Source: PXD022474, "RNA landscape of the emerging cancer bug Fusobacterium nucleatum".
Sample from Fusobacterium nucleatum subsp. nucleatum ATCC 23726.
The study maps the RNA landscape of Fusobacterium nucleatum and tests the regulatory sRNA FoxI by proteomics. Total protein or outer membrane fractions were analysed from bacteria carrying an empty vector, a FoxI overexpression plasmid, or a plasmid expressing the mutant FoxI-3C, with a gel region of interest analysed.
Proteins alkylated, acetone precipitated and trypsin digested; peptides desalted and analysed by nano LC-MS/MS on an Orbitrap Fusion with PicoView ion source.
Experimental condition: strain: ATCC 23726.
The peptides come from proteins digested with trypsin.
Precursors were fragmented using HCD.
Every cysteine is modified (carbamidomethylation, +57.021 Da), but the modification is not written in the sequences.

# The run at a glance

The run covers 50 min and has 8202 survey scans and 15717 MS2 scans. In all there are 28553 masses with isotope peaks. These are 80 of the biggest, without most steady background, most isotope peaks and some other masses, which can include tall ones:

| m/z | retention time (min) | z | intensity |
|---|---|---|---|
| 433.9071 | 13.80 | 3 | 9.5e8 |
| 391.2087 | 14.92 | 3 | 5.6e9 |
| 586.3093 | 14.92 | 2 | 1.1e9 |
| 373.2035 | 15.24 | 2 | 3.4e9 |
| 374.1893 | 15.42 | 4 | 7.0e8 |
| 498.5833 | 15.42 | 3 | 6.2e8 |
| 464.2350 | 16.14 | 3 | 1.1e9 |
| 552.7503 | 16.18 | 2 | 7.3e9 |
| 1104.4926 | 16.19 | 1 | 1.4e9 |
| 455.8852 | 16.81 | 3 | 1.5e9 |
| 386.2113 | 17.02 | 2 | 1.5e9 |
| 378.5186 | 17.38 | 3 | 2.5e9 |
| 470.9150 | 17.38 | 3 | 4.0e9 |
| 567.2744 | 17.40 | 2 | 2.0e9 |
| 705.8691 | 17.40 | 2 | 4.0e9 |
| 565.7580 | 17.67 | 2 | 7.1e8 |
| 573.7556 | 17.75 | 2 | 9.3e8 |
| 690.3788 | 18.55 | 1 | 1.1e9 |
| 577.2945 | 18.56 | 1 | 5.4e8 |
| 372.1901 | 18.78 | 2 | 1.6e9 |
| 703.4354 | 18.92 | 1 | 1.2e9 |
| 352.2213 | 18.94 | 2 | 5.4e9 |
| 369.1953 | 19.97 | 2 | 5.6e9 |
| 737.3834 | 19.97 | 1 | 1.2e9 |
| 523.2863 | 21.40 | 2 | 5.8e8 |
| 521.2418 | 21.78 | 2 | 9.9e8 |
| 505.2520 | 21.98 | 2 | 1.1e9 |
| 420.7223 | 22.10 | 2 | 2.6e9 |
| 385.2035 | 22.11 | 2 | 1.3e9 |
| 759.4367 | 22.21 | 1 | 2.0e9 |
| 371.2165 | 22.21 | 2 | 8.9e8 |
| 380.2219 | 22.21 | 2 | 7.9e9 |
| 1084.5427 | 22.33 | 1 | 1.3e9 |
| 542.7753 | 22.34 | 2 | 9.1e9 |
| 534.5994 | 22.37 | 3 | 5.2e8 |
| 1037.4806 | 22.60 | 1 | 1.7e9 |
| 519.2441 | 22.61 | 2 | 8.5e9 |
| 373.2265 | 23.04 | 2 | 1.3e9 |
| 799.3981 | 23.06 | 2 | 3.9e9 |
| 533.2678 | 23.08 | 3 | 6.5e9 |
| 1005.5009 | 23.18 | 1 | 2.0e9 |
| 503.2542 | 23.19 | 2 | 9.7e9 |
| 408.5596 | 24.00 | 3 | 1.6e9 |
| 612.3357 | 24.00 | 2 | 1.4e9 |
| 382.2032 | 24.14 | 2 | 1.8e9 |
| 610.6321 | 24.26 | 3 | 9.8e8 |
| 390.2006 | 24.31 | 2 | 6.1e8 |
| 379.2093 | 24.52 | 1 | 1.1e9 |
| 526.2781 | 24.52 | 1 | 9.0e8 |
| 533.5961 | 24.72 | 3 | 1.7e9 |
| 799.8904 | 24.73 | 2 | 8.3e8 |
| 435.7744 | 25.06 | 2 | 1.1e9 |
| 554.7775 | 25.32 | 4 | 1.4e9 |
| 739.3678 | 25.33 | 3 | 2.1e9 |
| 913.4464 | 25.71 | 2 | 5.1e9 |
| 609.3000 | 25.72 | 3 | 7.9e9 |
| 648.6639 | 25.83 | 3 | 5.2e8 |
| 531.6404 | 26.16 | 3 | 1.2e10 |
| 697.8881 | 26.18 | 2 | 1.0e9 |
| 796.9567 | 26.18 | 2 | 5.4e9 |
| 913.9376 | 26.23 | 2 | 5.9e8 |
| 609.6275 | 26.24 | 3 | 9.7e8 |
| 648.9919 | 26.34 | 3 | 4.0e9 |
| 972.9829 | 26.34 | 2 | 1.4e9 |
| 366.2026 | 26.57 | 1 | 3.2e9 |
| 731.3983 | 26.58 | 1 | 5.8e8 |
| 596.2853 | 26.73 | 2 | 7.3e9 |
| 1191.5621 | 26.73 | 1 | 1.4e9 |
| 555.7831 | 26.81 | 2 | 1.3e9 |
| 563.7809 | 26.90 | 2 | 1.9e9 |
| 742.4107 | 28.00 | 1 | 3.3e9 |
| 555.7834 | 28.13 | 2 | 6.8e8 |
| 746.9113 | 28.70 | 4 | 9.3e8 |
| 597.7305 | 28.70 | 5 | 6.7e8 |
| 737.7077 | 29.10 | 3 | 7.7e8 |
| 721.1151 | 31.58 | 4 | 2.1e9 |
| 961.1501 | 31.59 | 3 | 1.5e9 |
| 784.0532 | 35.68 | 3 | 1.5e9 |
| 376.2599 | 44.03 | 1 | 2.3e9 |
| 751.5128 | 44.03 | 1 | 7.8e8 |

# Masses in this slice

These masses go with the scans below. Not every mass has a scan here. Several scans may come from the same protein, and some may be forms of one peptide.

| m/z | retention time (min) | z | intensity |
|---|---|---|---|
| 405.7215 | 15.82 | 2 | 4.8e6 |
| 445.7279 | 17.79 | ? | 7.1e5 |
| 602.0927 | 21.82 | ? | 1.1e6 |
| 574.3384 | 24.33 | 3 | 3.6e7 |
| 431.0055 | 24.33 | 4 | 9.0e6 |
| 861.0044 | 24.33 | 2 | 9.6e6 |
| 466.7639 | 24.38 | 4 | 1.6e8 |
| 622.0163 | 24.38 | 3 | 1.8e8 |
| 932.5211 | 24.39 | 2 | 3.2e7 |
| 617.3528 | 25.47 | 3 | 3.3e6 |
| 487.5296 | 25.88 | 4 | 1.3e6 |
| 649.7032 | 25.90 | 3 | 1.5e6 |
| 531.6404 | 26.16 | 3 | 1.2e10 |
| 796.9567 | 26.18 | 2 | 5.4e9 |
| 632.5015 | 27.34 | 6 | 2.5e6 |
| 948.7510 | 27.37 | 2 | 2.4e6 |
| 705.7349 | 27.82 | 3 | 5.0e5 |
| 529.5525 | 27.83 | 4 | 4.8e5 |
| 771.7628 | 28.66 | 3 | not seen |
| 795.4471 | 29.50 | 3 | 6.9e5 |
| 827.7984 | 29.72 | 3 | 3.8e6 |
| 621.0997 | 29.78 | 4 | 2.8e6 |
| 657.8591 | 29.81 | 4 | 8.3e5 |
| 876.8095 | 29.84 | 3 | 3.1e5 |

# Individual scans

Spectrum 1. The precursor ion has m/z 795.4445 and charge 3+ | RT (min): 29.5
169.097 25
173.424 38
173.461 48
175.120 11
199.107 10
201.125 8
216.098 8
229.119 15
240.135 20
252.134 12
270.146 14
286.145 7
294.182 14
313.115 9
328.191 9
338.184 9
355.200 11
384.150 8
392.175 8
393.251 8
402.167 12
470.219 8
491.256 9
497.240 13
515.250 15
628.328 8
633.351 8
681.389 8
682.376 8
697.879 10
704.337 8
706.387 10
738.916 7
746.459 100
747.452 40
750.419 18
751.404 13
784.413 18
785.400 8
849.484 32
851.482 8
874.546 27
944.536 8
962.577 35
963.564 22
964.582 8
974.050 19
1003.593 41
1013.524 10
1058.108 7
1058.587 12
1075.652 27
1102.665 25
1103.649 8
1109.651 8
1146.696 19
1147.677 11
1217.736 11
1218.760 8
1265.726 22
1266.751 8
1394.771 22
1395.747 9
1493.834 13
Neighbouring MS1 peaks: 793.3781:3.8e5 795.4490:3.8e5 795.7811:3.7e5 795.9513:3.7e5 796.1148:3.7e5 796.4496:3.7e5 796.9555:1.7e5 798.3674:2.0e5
Marked peaks:
m/z 175.120: y1
m/z 338.184: y2
m/z 746.459: y6
m/z 874.546: y7
m/z 1003.593: y8
m/z 1102.665: y9
m/z 1265.726: y10
m/z 1394.771: y11
m/z 697.879: y11^2
m/z 1493.834: y12
m/z 974.050: y16^2
m/z 1058.108: y18^2
m/z 169.097: b2
m/z 270.146: b3
m/z 738.916: y12-NH3^2
m/z 252.134: b3-H2O
m/z 682.376: b13-H2O^2
m/z 355.200: internal PEK
Ranked matches:
- APTPAPEKVVEYVEKPVIVYR 0.99

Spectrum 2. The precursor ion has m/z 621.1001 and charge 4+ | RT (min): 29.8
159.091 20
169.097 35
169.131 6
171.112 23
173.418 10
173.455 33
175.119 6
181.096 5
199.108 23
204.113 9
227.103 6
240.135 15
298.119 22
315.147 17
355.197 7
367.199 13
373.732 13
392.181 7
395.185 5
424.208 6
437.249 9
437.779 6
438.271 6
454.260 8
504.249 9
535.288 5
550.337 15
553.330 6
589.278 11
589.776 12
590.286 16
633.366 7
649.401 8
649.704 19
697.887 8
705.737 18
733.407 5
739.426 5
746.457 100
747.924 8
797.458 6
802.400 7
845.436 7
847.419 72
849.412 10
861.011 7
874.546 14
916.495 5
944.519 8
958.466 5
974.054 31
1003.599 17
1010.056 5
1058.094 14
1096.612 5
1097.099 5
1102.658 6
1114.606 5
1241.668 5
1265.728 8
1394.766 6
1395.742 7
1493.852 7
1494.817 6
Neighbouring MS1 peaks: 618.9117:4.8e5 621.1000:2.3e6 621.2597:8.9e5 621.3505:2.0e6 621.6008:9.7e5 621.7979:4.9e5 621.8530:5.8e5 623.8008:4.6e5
Against scan 1, the neutral mass is about 97.06 Da heavier. The peaks in common include that scan's y8, y9, y10, y11, y11^2, y12, y16^2 and y18^2. Moved by the same mass: that scan's b3 to 367.199 (b4 here).
Marked peaks:
m/z 175.119: y1
m/z 437.249: y3
m/z 550.337: y4
m/z 649.401: y5
m/z 746.457: y6
m/z 373.732: y6^2
m/z 874.546: y7
m/z 437.779: y7^2
m/z 1003.599: y8
m/z 1102.658: y9
m/z 1265.728: y10
m/z 633.366: y10^2
m/z 1394.766: y11
m/z 697.887: y11^2
m/z 1493.852: y12
m/z 861.011: y14^2
m/z 974.054: y16^2
m/z 649.704: y16^3
m/z 1058.094: y18^2
m/z 705.737: y18^3
m/z 739.426: y19^3
m/z 169.097: b2
m/z 367.199: b4
m/z 535.288: b6
m/z 171.112: internal PT-CO
m/z 181.096: internal PT-H2O
m/z 199.108: internal PT
m/z 227.103: internal PE
m/z 355.197: internal PEK
m/z 392.181: internal VEY
Ranked matches:
- PAPTPAPEKVVEYVEKPVIVYR 0.99

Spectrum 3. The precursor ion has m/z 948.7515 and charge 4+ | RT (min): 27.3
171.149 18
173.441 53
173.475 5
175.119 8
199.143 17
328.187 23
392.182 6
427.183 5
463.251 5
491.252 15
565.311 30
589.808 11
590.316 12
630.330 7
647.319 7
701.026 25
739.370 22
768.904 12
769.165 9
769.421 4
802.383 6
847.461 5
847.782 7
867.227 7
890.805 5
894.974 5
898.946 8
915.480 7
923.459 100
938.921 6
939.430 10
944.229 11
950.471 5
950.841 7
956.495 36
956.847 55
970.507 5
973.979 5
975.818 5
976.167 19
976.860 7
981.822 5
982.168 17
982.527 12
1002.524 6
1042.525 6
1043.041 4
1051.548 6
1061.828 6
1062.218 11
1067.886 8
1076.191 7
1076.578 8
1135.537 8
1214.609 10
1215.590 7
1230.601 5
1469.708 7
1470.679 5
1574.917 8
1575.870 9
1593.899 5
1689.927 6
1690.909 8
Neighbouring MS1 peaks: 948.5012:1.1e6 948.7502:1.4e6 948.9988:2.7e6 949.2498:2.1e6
Marked peaks:
m/z 175.119: y1
m/z 565.311: y4
m/z 923.459: y8
m/z 1135.537: y10
m/z 739.370: y12^2
m/z 701.026: y18^3
m/z 199.143: b2
m/z 328.187: b3
m/z 491.252: b4
m/z 590.316: b5
m/z 847.461: b7
m/z 1574.917: b13
m/z 1689.927: b14
m/z 1042.525: y18-NH3^2
m/z 171.149: a2
m/z 392.182: internal VEY
Ranked matches:
- VVEYVEKPVIVYRDREVAPAWRPN[Deamidated]GSVDVQYR selected as M+2 0.90

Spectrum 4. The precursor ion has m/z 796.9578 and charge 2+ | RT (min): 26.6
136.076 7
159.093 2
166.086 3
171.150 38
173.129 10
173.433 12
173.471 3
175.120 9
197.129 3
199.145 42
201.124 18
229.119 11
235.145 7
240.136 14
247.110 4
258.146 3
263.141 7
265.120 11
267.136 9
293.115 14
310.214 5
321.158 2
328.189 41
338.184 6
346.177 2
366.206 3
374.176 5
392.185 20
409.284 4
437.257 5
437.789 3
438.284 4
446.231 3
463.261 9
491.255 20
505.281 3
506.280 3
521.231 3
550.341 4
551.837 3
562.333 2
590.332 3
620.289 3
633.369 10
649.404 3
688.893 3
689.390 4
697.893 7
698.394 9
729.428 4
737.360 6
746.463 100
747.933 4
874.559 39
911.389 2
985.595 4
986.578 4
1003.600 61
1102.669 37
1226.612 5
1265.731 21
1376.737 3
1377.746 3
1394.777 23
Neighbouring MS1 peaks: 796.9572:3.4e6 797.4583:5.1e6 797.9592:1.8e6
Compared with scan 1, this peptide measures about 791.41 Da lighter. The peaks in common include that scan's y2, y6, y7, y8, y9, y10, y11 and y11^2.
Marked peaks:
m/z 175.120: y1
m/z 338.184: y2
m/z 437.257: y3
m/z 550.341: y4
m/z 649.404: y5
m/z 746.463: y6
m/z 874.559: y7
m/z 437.789: y7^2
m/z 1003.600: y8
m/z 1102.669: y9
m/z 551.837: y9^2
m/z 1265.731: y10
m/z 633.369: y10^2
m/z 1394.777: y11
m/z 697.893: y11^2
m/z 199.145: b2
m/z 328.189: b3
m/z 491.255: b4
m/z 321.158: y2-NH3
m/z 729.428: y6-NH3
m/z 985.595: y8-H2O
m/z 986.578: y8-NH3
m/z 1377.746: y11-NH3
m/z 688.893: y11-H2O^2
m/z 171.150: a2
m/z 463.261: a4
m/z 197.129: internal PV
m/z 201.124: internal VE-CO
m/z 229.119: internal VE
m/z 235.145: internal YV-CO
m/z 240.136: internal EK-H2O
m/z 258.146: internal EK
m/z 263.141: internal YV
m/z 265.120: internal EY-CO
m/z 293.115: internal EY
m/z 310.214: internal PVI
m/z 374.176: internal VEY-H2O
m/z 392.185: internal VEY
m/z 409.284: internal PVIV
m/z 521.231: internal EYVE
m/z 136.076: imm Y
m/z 689.390: y11-H2O^2 13C
m/z 698.394: y11^2 13C
Ranked matches:
- VVEYVEKPVIVYR 0.99

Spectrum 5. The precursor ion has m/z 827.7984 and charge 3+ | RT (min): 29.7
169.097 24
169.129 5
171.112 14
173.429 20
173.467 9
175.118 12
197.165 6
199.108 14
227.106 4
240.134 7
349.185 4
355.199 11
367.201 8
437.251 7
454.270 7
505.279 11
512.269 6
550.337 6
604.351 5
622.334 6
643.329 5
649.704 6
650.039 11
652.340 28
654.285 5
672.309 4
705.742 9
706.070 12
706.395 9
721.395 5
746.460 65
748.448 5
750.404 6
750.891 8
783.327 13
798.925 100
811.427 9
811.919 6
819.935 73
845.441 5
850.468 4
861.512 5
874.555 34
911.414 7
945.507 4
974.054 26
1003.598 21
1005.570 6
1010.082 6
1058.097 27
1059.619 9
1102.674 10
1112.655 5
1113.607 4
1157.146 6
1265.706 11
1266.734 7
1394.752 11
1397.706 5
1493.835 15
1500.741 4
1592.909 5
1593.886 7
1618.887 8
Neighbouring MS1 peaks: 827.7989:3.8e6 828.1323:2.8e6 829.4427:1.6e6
Same neutral mass as scan 2, at another charge and at about the same time. The peaks in common include that scan's y7, y8, y9, y10, y11, y12, y16^2 and y18^2.
Marked peaks:
m/z 175.118: y1
m/z 437.251: y3
m/z 550.337: y4
m/z 746.460: y6
m/z 874.555: y7
m/z 1003.598: y8
m/z 1102.674: y9
m/z 1265.706: y10
m/z 1394.752: y11
m/z 1493.835: y12
m/z 1592.909: y13
m/z 974.054: y16^2
m/z 1058.097: y18^2
m/z 1157.146: y20^2
m/z 169.097: b2
m/z 367.201: b4
m/z 349.185: b4-H2O
m/z 355.199: internal PEK
m/z 454.270: internal PEKV
Ranked matches:
- PAPTPAPEKVVEYVEKPVIVYR 0.99

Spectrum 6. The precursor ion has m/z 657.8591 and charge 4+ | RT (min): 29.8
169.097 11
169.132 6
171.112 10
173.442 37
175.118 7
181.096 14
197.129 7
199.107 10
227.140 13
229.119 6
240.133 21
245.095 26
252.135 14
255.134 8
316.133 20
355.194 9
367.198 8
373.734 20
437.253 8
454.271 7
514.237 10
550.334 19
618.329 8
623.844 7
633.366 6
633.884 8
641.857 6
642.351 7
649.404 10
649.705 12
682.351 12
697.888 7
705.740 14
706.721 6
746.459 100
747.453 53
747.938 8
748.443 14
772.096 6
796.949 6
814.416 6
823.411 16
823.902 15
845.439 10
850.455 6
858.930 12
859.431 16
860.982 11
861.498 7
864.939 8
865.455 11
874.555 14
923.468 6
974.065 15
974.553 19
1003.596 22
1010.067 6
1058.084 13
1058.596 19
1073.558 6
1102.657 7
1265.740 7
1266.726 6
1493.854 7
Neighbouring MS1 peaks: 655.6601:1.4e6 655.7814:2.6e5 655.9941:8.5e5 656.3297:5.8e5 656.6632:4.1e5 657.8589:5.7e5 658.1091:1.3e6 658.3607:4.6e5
Compared with scan 5, the neutral mass is about 147.03 Da heavier. Shared peaks include scan 5's y4, y6, y7, y8, y9, y12, y16^2 and y18^2. Shifted by that mass: that scan's b2 to 316.133 (b3 here), b4 to 514.237 (b5 here).
Marked peaks:
m/z 175.118: y1
m/z 437.253: y3
m/z 550.334: y4
m/z 649.404: y5
m/z 746.459: y6
m/z 373.734: y6^2
m/z 874.555: y7
m/z 1003.596: y8
m/z 1102.657: y9
m/z 1265.740: y10
m/z 633.366: y10^2
m/z 697.888: y11^2
m/z 1493.854: y12
m/z 796.949: y13^2
m/z 974.065: y16^2
m/z 649.705: y16^3
m/z 1058.084: y18^2
m/z 705.740: y18^3
m/z 245.095: b2
m/z 316.133: b3
m/z 514.237: b5
m/z 682.351: b13^2
m/z 181.096: b2-CH4SO
m/z 252.135: b3-CH4SO
m/z 618.329: b7-CH4SO
m/z 641.857: precursor-CH4SO^4
m/z 169.097: internal PA
m/z 169.132: internal PV-CO
m/z 171.112: internal PT-CO
m/z 197.129: internal PV
m/z 199.107: internal PT
m/z 229.119: internal VE
m/z 367.198: internal PAPT
Ranked matches:
- M[Oxidation]PAPTPAPEKVVEYVEKPVIVYR 0.95
- MP[Oxidation]APTPAPEKVVEYVEKPVIVYR 0.05

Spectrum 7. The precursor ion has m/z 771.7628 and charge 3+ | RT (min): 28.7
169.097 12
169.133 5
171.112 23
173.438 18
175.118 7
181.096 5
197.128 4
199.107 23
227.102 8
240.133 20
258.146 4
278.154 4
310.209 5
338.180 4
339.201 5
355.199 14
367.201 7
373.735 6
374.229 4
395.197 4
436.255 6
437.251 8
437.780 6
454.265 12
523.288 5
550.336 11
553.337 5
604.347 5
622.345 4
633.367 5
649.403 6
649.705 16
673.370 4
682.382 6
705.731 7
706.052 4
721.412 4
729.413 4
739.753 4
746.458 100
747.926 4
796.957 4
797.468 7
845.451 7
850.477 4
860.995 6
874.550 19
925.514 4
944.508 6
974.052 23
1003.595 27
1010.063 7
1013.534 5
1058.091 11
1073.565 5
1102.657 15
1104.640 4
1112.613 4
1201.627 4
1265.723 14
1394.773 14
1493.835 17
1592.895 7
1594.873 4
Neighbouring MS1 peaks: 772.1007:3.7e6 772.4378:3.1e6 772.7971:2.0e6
Compared with scan 1, this peptide measures about 71.05 Da lighter. Shared peaks include that scan's y7, y8, y9, y10, y11, y12, y16^2 and y18^2. Shifted by that mass: that scan's b3 to 199.107 (b2 here).
Marked peaks:
m/z 175.118: y1
m/z 338.180: y2
m/z 437.251: y3
m/z 550.336: y4
m/z 649.403: y5
m/z 746.458: y6
m/z 373.735: y6^2
m/z 874.550: y7
m/z 437.780: y7^2
m/z 1003.595: y8
m/z 1102.657: y9
m/z 1265.723: y10
m/z 633.367: y10^2
m/z 1394.773: y11
m/z 1493.835: y12
m/z 1592.895: y13
m/z 796.957: y13^2
m/z 860.995: y14^2
m/z 925.514: y15^2
m/z 974.052: y16^2
m/z 1058.091: y18^2
m/z 705.731: y18^3
m/z 199.107: b2
m/z 367.201: b4
m/z 181.096: b2-H2O
m/z 278.154: b3-H2O
m/z 171.112: a2
m/z 339.201: a4
m/z 169.097: internal PA
m/z 169.133: internal PV-CO
m/z 197.128: internal PV
m/z 227.102: internal PE
m/z 240.133: internal EK-H2O
m/z 258.146: internal EK
m/z 355.199: internal PEK
m/z 454.265: internal PEKV
m/z 523.288: internal PAPEK
m/z 553.337: internal PEKVV
m/z 682.382: internal PEKVVE
Ranked matches:
- PTPAPEKVVEYVEKPVIVYR 0.90

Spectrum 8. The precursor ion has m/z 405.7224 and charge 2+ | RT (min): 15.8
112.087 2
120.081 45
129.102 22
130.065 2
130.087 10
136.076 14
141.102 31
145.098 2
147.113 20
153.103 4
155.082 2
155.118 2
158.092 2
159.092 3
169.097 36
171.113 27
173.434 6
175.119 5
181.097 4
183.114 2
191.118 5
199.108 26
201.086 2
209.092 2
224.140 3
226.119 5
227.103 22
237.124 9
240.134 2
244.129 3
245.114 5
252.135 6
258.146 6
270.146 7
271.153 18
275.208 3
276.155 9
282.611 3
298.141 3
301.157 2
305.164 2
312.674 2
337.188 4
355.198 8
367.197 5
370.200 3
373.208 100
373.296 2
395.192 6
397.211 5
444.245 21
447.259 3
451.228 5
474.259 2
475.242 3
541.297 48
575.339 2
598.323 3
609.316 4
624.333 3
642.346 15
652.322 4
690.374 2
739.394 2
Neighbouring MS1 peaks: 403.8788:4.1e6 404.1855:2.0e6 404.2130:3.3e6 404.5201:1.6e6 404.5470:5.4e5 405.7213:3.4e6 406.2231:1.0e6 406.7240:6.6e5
Marked peaks:
m/z 147.113: y1
m/z 276.155: y2
m/z 373.208: y3
m/z 444.245: y4
m/z 541.297: y5
m/z 271.153: y5^2
m/z 642.346: y6
m/z 739.394: y7
m/z 370.200: y7^2
m/z 169.097: b2
m/z 270.146: b3
m/z 367.197: b4
m/z 129.102: y1-H2O
m/z 130.087: y1-NH3
m/z 258.146: y2-H2O
m/z 355.198: y3-H2O
m/z 624.333: y6-H2O
m/z 312.674: y6-H2O^2
m/z 252.135: b3-H2O
m/z 141.102: a2
m/z 397.211: precursor-NH3^2
m/z 171.113: internal PT-CO
m/z 181.097: internal PT-H2O
m/z 199.108: internal PT
m/z 209.092: internal PE-H2O
m/z 227.103: internal PE
m/z 298.141: internal APE
m/z 395.192: internal PAPE
Ranked matches:
- APTPAPEK 0.99

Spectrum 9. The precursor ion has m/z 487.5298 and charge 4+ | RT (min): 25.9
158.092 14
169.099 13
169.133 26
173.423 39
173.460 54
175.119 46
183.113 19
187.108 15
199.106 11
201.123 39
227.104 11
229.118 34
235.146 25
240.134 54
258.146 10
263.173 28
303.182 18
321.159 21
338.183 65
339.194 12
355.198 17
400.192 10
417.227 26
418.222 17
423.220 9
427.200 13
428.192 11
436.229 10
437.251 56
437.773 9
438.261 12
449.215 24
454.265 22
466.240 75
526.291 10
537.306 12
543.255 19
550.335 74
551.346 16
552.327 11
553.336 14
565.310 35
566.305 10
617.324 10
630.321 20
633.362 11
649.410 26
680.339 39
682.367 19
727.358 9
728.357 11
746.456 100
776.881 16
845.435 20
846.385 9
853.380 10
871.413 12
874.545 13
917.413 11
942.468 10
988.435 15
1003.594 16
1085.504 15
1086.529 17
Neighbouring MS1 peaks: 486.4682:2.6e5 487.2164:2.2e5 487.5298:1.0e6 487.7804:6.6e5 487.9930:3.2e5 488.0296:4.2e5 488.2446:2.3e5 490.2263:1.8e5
Relative to scan 4, this peptide measures about 354.19 Da heavier. The peaks in common include that scan's y2, y3, y4, y5, y6, y7, y8 and y10^2. Moved by the same mass: that scan's b2 to 553.336 (b5 here), b3 to 682.367 (b6 here), b4 to 845.435 (b7 here).
Marked peaks:
m/z 175.119: y1
m/z 338.183: y2
m/z 437.251: y3
m/z 550.335: y4
m/z 649.410: y5
m/z 746.456: y6
m/z 874.545: y7
m/z 437.773: y7^2
m/z 1003.594: y8
m/z 633.362: y10^2
m/z 227.104: b2
m/z 355.198: b3
m/z 454.265: b4
m/z 553.336: b5
m/z 682.367: b6
m/z 845.435: b7
m/z 423.220: b7^2
m/z 537.306: b14^3
m/z 158.092: y1-NH3
m/z 321.159: y2-NH3
m/z 169.099: b3-H2O^2
m/z 199.106: a2
m/z 201.123: internal VE-CO
m/z 229.118: internal VE
m/z 240.134: internal EK-H2O
m/z 258.146: internal EK
Ranked matches:
- PEKVVEYVEKPVIVYR 0.99

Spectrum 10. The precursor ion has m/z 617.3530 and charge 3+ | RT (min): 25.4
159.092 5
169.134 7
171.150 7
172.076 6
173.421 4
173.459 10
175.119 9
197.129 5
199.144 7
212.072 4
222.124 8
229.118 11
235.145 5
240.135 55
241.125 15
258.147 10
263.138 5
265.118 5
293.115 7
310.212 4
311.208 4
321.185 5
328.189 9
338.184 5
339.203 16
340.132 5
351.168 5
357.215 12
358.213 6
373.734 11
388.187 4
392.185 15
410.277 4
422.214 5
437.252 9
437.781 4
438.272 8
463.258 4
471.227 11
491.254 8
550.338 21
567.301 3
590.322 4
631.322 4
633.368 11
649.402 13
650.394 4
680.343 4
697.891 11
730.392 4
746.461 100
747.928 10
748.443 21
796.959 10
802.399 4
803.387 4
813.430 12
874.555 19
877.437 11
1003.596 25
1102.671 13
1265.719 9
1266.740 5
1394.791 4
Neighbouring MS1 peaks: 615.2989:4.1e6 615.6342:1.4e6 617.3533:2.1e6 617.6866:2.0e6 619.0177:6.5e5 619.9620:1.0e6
Against scan 9, this peptide measures about 97.05 Da lighter. Recurring here: scan 9's y3, y4, y5, y6, y7, y7^2, y8 and y10^2. Shifted by that mass: scan 9's b3 to 258.147 (b2 here), b4 to 357.215 (b3 here).
Marked peaks:
m/z 175.119: y1
m/z 338.184: y2
m/z 437.252: y3
m/z 550.338: y4
m/z 649.402: y5
m/z 746.461: y6
m/z 373.734: y6^2
m/z 874.555: y7
m/z 437.781: y7^2
m/z 1003.596: y8
m/z 1102.671: y9
m/z 1265.719: y10
m/z 633.368: y10^2
m/z 697.891: y11^2
m/z 796.959: y13^2
m/z 258.147: b2
m/z 357.215: b3
m/z 240.135: b2-H2O
m/z 339.203: b3-H2O
m/z 438.272: b4-H2O
m/z 747.928: b13-H2O^2
m/z 169.134: internal PV-CO
m/z 171.150: internal VV-CO
m/z 197.129: internal PV
m/z 199.144: internal VV
m/z 229.118: internal VE
m/z 235.145: internal YV-CO
m/z 263.138: internal YV
m/z 265.118: internal EY-CO
m/z 293.115: internal EY
m/z 310.212: internal PVI
m/z 328.189: internal VVE
m/z 392.185: internal VEY
m/z 491.254: internal VVEY
Ranked matches:
- EKVVEYVEKPVIVYR 0.99

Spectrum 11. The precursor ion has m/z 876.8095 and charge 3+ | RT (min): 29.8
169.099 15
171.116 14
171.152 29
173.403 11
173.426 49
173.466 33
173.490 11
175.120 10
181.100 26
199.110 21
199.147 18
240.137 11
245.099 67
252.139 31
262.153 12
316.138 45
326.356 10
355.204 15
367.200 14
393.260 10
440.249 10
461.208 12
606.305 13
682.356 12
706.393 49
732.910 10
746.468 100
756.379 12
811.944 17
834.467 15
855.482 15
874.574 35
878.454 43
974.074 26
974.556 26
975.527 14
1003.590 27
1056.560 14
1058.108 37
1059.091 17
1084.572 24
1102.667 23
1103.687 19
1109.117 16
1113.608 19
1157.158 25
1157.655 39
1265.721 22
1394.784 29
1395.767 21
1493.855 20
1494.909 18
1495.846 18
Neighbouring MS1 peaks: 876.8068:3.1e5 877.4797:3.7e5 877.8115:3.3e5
Same neutral mass as scan 6, at another charge and at about the same time. Shared peaks include scan 6's y1, y6, y7, y8, y9, y10, y12 and y16^2.
Marked peaks:
m/z 175.120: y1
m/z 746.468: y6
m/z 874.574: y7
m/z 1003.590: y8
m/z 1102.667: y9
m/z 1265.721: y10
m/z 1394.784: y11
m/z 1493.855: y12
m/z 974.074: y16^2
m/z 1058.108: y18^2
m/z 1157.158: y20^2
m/z 245.099: b2
m/z 316.138: b3
m/z 682.356: b13^2
m/z 181.100: b2-CH4SO
m/z 252.139: b3-CH4SO
m/z 855.482: precursor-CH4SO^3
m/z 355.204: internal PEK
m/z 367.200: internal PAPT
m/z 1157.655: y20^2 13C
Ranked matches:
- M[Oxidation]PAPTPAPEKVVEYVEKPVIVYR 0.85
- MP[Oxidation]APTPAPEKVVEYVEKPVIVYR 0.05

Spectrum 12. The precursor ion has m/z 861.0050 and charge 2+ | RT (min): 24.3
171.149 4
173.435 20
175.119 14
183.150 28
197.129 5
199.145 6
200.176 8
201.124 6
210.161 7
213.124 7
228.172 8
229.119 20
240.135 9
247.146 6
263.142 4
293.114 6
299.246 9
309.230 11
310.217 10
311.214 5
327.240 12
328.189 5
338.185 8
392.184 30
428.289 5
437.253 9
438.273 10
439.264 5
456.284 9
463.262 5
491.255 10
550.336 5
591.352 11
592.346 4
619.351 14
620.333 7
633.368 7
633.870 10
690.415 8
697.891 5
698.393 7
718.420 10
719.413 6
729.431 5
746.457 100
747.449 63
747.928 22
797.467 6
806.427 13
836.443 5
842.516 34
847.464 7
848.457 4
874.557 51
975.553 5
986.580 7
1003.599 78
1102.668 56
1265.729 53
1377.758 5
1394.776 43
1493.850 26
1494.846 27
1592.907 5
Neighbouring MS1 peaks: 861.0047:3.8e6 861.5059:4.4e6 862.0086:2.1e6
Against scan 4, this peptide measures about 128.09 Da heavier. The peaks in common include that scan's y6, y7, y8, y9, y10, y10^2, y11 and y11^2. Shifted by that mass: that scan's b2 to 327.240 (b3 here), b3 to 456.284 (b4 here), b4 to 619.351 (b5 here).
Marked peaks:
m/z 175.119: y1
m/z 338.185: y2
m/z 437.253: y3
m/z 550.336: y4
m/z 746.457: y6
m/z 874.557: y7
m/z 1003.599: y8
m/z 1102.668: y9
m/z 1265.729: y10
m/z 633.368: y10^2
m/z 1394.776: y11
m/z 697.891: y11^2
m/z 1493.850: y12
m/z 1592.907: y13
m/z 228.172: b2
m/z 327.240: b3
m/z 456.284: b4
m/z 619.351: b5
m/z 718.420: b6
m/z 847.464: b7
m/z 975.553: b8
m/z 729.431: y6-NH3
m/z 986.580: y8-NH3
m/z 1377.758: y11-NH3
m/z 210.161: b2-H2O
m/z 309.230: b3-H2O
m/z 310.217: b3-NH3
m/z 438.273: b4-H2O
m/z 439.264: b4-NH3
m/z 633.870: b11-H2O^2
m/z 200.176: a2
m/z 299.246: a3
m/z 428.289: a4
m/z 591.352: a5
m/z 171.149: internal VV-CO
m/z 197.129: internal PV
m/z 199.145: internal VV
m/z 201.124: internal VE-CO
m/z 229.119: internal VE
m/z 263.142: internal YV
m/z 293.114: internal EY
m/z 328.189: internal VVE
m/z 392.184: internal VEY
m/z 491.255: internal VVEY
m/z 698.393: y11^2 13C
m/z 1494.846: y12 13C
Ranked matches:
- KVVEYVEKPVIVYR 0.99

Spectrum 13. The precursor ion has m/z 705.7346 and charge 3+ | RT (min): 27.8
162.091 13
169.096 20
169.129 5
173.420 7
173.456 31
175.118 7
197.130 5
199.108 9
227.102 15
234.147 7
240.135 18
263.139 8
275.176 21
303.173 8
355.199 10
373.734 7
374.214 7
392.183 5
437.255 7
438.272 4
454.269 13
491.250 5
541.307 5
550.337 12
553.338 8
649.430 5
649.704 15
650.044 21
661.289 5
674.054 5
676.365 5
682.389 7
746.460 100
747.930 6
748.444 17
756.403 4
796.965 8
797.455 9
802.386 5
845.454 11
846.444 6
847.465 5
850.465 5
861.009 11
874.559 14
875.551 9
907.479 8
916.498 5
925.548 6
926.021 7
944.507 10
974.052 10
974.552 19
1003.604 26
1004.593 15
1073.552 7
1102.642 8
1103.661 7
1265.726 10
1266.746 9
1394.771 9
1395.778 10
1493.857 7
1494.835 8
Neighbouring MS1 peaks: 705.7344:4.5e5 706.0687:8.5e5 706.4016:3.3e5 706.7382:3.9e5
Relative to scan 9, the neutral mass is about 168.09 Da heavier. The peaks in common include that scan's y1, y3, y4, y6, y7 and y8. Moved by the same mass: that scan's b6 to 850.465 (b8 here).
Marked peaks:
m/z 175.118: y1
m/z 437.255: y3
m/z 550.337: y4
m/z 746.460: y6
m/z 373.734: y6^2
m/z 874.559: y7
m/z 1003.604: y8
m/z 1102.642: y9
m/z 1265.726: y10
m/z 1394.771: y11
m/z 1493.857: y12
m/z 796.965: y13^2
m/z 861.009: y14^2
m/z 974.052: y16^2
m/z 649.704: y16^3
m/z 169.096: b2
m/z 850.465: b8
m/z 303.173: b6-NH3^2
m/z 676.365: b12-H2O^2
m/z 355.199: internal PEK
m/z 392.183: internal VEY
m/z 454.269: internal PEKV
m/z 491.250: internal VVEY
m/z 553.338: internal PEKVV
m/z 650.044: y16^3 13C
m/z 974.552: y16^2 13C
m/z 1395.778: y11 13C
Ranked matches:
- PAPEKVVEYVEKPVIVYR 0.99

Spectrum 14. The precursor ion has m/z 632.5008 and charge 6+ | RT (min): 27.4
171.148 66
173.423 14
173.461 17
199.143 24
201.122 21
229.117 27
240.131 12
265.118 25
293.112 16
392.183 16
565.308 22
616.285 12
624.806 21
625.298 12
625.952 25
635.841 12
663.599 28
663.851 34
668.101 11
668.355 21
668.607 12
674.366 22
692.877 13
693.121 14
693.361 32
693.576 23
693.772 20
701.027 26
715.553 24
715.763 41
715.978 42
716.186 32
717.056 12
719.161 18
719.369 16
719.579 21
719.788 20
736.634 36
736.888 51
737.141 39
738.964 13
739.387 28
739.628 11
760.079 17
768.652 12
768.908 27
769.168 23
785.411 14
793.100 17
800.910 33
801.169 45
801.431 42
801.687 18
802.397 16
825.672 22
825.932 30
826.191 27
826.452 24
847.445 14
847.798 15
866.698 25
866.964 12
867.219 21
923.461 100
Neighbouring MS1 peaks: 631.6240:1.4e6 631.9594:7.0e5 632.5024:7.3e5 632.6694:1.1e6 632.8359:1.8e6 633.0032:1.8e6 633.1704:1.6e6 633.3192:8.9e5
Marked peaks:
m/z 565.308: y4
m/z 923.461: y8
m/z 701.027: y18^3
m/z 199.143: b2
m/z 719.369: b6
m/z 847.445: b7
m/z 171.148: a2
Ranked matches:
- VVEYVEKPVIVYRDREVAPAWRPN[Deamidated]GSVDVQYR 0.25

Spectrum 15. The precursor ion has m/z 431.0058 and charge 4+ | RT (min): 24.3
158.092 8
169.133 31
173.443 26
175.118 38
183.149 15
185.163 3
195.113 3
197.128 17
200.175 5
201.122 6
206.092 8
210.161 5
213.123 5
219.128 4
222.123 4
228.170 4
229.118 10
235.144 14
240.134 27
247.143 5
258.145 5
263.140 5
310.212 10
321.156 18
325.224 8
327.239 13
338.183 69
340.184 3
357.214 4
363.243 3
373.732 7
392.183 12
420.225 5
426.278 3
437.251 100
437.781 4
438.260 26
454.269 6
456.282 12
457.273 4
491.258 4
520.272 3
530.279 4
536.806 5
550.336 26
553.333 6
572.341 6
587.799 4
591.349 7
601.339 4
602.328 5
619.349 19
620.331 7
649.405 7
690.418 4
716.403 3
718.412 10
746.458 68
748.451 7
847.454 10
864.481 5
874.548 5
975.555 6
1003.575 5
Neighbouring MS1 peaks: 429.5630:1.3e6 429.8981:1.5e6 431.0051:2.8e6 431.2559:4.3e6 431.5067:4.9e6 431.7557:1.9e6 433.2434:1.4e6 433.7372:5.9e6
The same neutral mass as scan 12, in a different charge state and at about the same time. Shared peaks include scan 12's b7, b8, y1, y2, y3, y4, y6 and y7.
Marked peaks:
m/z 175.118: y1
m/z 338.183: y2
m/z 437.251: y3
m/z 219.128: y3^2
m/z 550.336: y4
m/z 649.405: y5
m/z 746.458: y6
m/z 373.732: y6^2
m/z 874.548: y7
m/z 437.781: y7^2
m/z 228.170: b2
m/z 327.239: b3
m/z 456.282: b4
m/z 619.349: b5
m/z 718.412: b6
m/z 847.454: b7
m/z 975.555: b8
m/z 536.806: b9^2
m/z 158.092: y1-NH3
m/z 321.156: y2-NH3
m/z 420.225: y3-NH3
m/z 210.161: b2-H2O
m/z 310.212: b3-NH3
m/z 601.339: b5-H2O
m/z 602.328: b5-NH3
m/z 200.175: a2
m/z 591.349: a5
m/z 690.418: a6
m/z 169.133: internal PV-CO
m/z 197.128: internal PV
m/z 201.122: internal VE-CO
m/z 229.118: internal VE
m/z 235.144: internal YV-CO
m/z 240.134: internal EK-H2O
m/z 258.145: internal EK
m/z 263.140: internal YV
m/z 325.224: internal KPV
m/z 357.214: internal VEK
m/z 392.183: internal VEY
m/z 454.269: internal VEKP
m/z 572.341: internal PVIVY
Ranked matches:
- KVVEYVEKPVIVYR 0.99

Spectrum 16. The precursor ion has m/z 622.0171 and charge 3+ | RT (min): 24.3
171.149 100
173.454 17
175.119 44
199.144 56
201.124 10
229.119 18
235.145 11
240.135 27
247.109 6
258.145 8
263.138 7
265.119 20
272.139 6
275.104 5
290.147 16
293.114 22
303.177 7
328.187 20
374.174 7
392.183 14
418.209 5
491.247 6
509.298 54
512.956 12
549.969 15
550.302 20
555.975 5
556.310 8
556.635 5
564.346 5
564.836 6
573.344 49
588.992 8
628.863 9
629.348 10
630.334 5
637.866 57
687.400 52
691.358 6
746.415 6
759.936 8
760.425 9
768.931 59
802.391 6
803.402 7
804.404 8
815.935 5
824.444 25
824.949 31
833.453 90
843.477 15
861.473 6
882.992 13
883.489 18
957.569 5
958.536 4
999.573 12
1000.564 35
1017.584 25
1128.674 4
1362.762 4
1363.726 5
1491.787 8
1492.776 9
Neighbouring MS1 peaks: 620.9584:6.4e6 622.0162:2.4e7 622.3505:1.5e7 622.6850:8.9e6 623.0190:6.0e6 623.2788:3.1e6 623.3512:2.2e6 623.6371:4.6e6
Relative to scan 4, this peptide measures about 271.13 Da heavier. Shared peaks include scan 4's b2, b3, b4 and y1. Moved by the same mass, divided by the ion's charge: scan 4's y6 to 1017.584 (y8 here), y7^2 to 573.344 (y9^2 here), y9^2 to 687.400 (y11^2 here), y10^2 to 768.931 (y12^2 here), y11^2 to 833.453 (y13^2 here).
Marked peaks:
m/z 175.119: y1
m/z 290.147: y2
m/z 1017.584: y8
m/z 509.298: y8^2
m/z 573.344: y9^2
m/z 637.866: y10^2
m/z 687.400: y11^2
m/z 768.931: y12^2
m/z 512.956: y12^3
m/z 833.453: y13^2
m/z 555.975: y13^3
m/z 882.992: y14^2
m/z 588.992: y14^3
m/z 199.144: b2
m/z 328.187: b3
m/z 491.247: b4
m/z 272.139: y2-H2O
m/z 691.358: y5-NH3
m/z 999.573: y8-H2O
m/z 1000.564: y8-NH3
m/z 564.836: y9-NH3^2
m/z 628.863: y10-H2O^2
m/z 629.348: y10-NH3^2
m/z 760.425: y12-NH3^2
m/z 824.444: y13-H2O^2
m/z 171.149: a2
m/z 201.124: internal VE-CO
m/z 229.119: internal VE
m/z 235.145: internal YV-CO
m/z 240.135: internal EK-H2O
m/z 258.145: internal EK
m/z 263.138: internal YV
m/z 265.119: internal EY-CO
m/z 275.104: internal EY-H2O
m/z 293.114: internal EY
m/z 374.174: internal VEY-H2O
m/z 392.183: internal VEY
m/z 556.310: y13^3 13C
m/z 824.949: y13-H2O^2 13C
m/z 883.489: y14^2 13C
Ranked matches:
- VVEYVEKPVIVYRDR 0.99

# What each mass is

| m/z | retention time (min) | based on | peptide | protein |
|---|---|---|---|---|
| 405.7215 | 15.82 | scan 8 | APTPAPEK | Major outer membrane protein (D5RCR8) |
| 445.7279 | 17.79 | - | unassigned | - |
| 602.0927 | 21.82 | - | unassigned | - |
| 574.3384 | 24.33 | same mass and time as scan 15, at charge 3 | KVVEYVEKPVIVYR | Major outer membrane protein (D5RCR8) |
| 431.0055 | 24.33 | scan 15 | KVVEYVEKPVIVYR | Major outer membrane protein (D5RCR8) |
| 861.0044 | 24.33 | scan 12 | KVVEYVEKPVIVYR | Major outer membrane protein (D5RCR8) |
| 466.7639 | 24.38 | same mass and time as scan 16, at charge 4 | VVEYVEKPVIVYRDR | Major outer membrane protein (D5RCR8) |
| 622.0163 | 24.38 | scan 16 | VVEYVEKPVIVYRDR | Major outer membrane protein (D5RCR8) |
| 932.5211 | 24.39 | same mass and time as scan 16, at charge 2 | VVEYVEKPVIVYRDR | Major outer membrane protein (D5RCR8) |
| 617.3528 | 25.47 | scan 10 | EKVVEYVEKPVIVYR | Major outer membrane protein (D5RCR8) |
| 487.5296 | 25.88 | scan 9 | PEKVVEYVEKPVIVYR | Major outer membrane protein (D5RCR8) |
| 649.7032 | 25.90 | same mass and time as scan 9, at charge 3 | PEKVVEYVEKPVIVYR | Major outer membrane protein (D5RCR8) |
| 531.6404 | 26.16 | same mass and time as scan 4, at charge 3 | VVEYVEKPVIVYR | Major outer membrane protein (D5RCR8) |
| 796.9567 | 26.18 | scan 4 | VVEYVEKPVIVYR | Major outer membrane protein (D5RCR8) |
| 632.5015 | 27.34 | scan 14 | VVEYVEKPVIVYRDREVAPAWRPN[Deamidated]GSVDVQYR (only a guess) | Major outer membrane protein (D5RCR8), if the peptide is right |
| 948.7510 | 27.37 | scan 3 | VVEYVEKPVIVYRDREVAPAWRPN[Deamidated]GSVDVQYR selected as M+2 | Major outer membrane protein (D5RCR8) |
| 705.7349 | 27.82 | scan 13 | PAPEKVVEYVEKPVIVYR | Major outer membrane protein (D5RCR8) |
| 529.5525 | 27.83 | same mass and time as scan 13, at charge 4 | PAPEKVVEYVEKPVIVYR | Major outer membrane protein (D5RCR8) |
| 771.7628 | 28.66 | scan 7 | PTPAPEKVVEYVEKPVIVYR | Major outer membrane protein (D5RCR8) |
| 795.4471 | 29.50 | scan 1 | APTPAPEKVVEYVEKPVIVYR | Major outer membrane protein (D5RCR8) |
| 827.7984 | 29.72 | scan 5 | PAPTPAPEKVVEYVEKPVIVYR | Major outer membrane protein (D5RCR8) |
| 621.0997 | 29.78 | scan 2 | PAPTPAPEKVVEYVEKPVIVYR | Major outer membrane protein (D5RCR8) |
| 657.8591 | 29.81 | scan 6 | M[Oxidation]PAPTPAPEKVVEYVEKPVIVYR (site uncertain) | Major outer membrane protein (D5RCR8) |
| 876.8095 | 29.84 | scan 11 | M[Oxidation]PAPTPAPEKVVEYVEKPVIVYR (site uncertain) | Major outer membrane protein (D5RCR8) |

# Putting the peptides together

- Scans 1, 2, 3, 4, 5, 6, 7, 8, 9, 10, 11, 12, 13, 15 and 16: 12 peptides of Major outer membrane protein (HMPREF0397_1003, D5RCR8). These scans cover residues 24-65 of its 368 residues. Scan 14 may belong here too.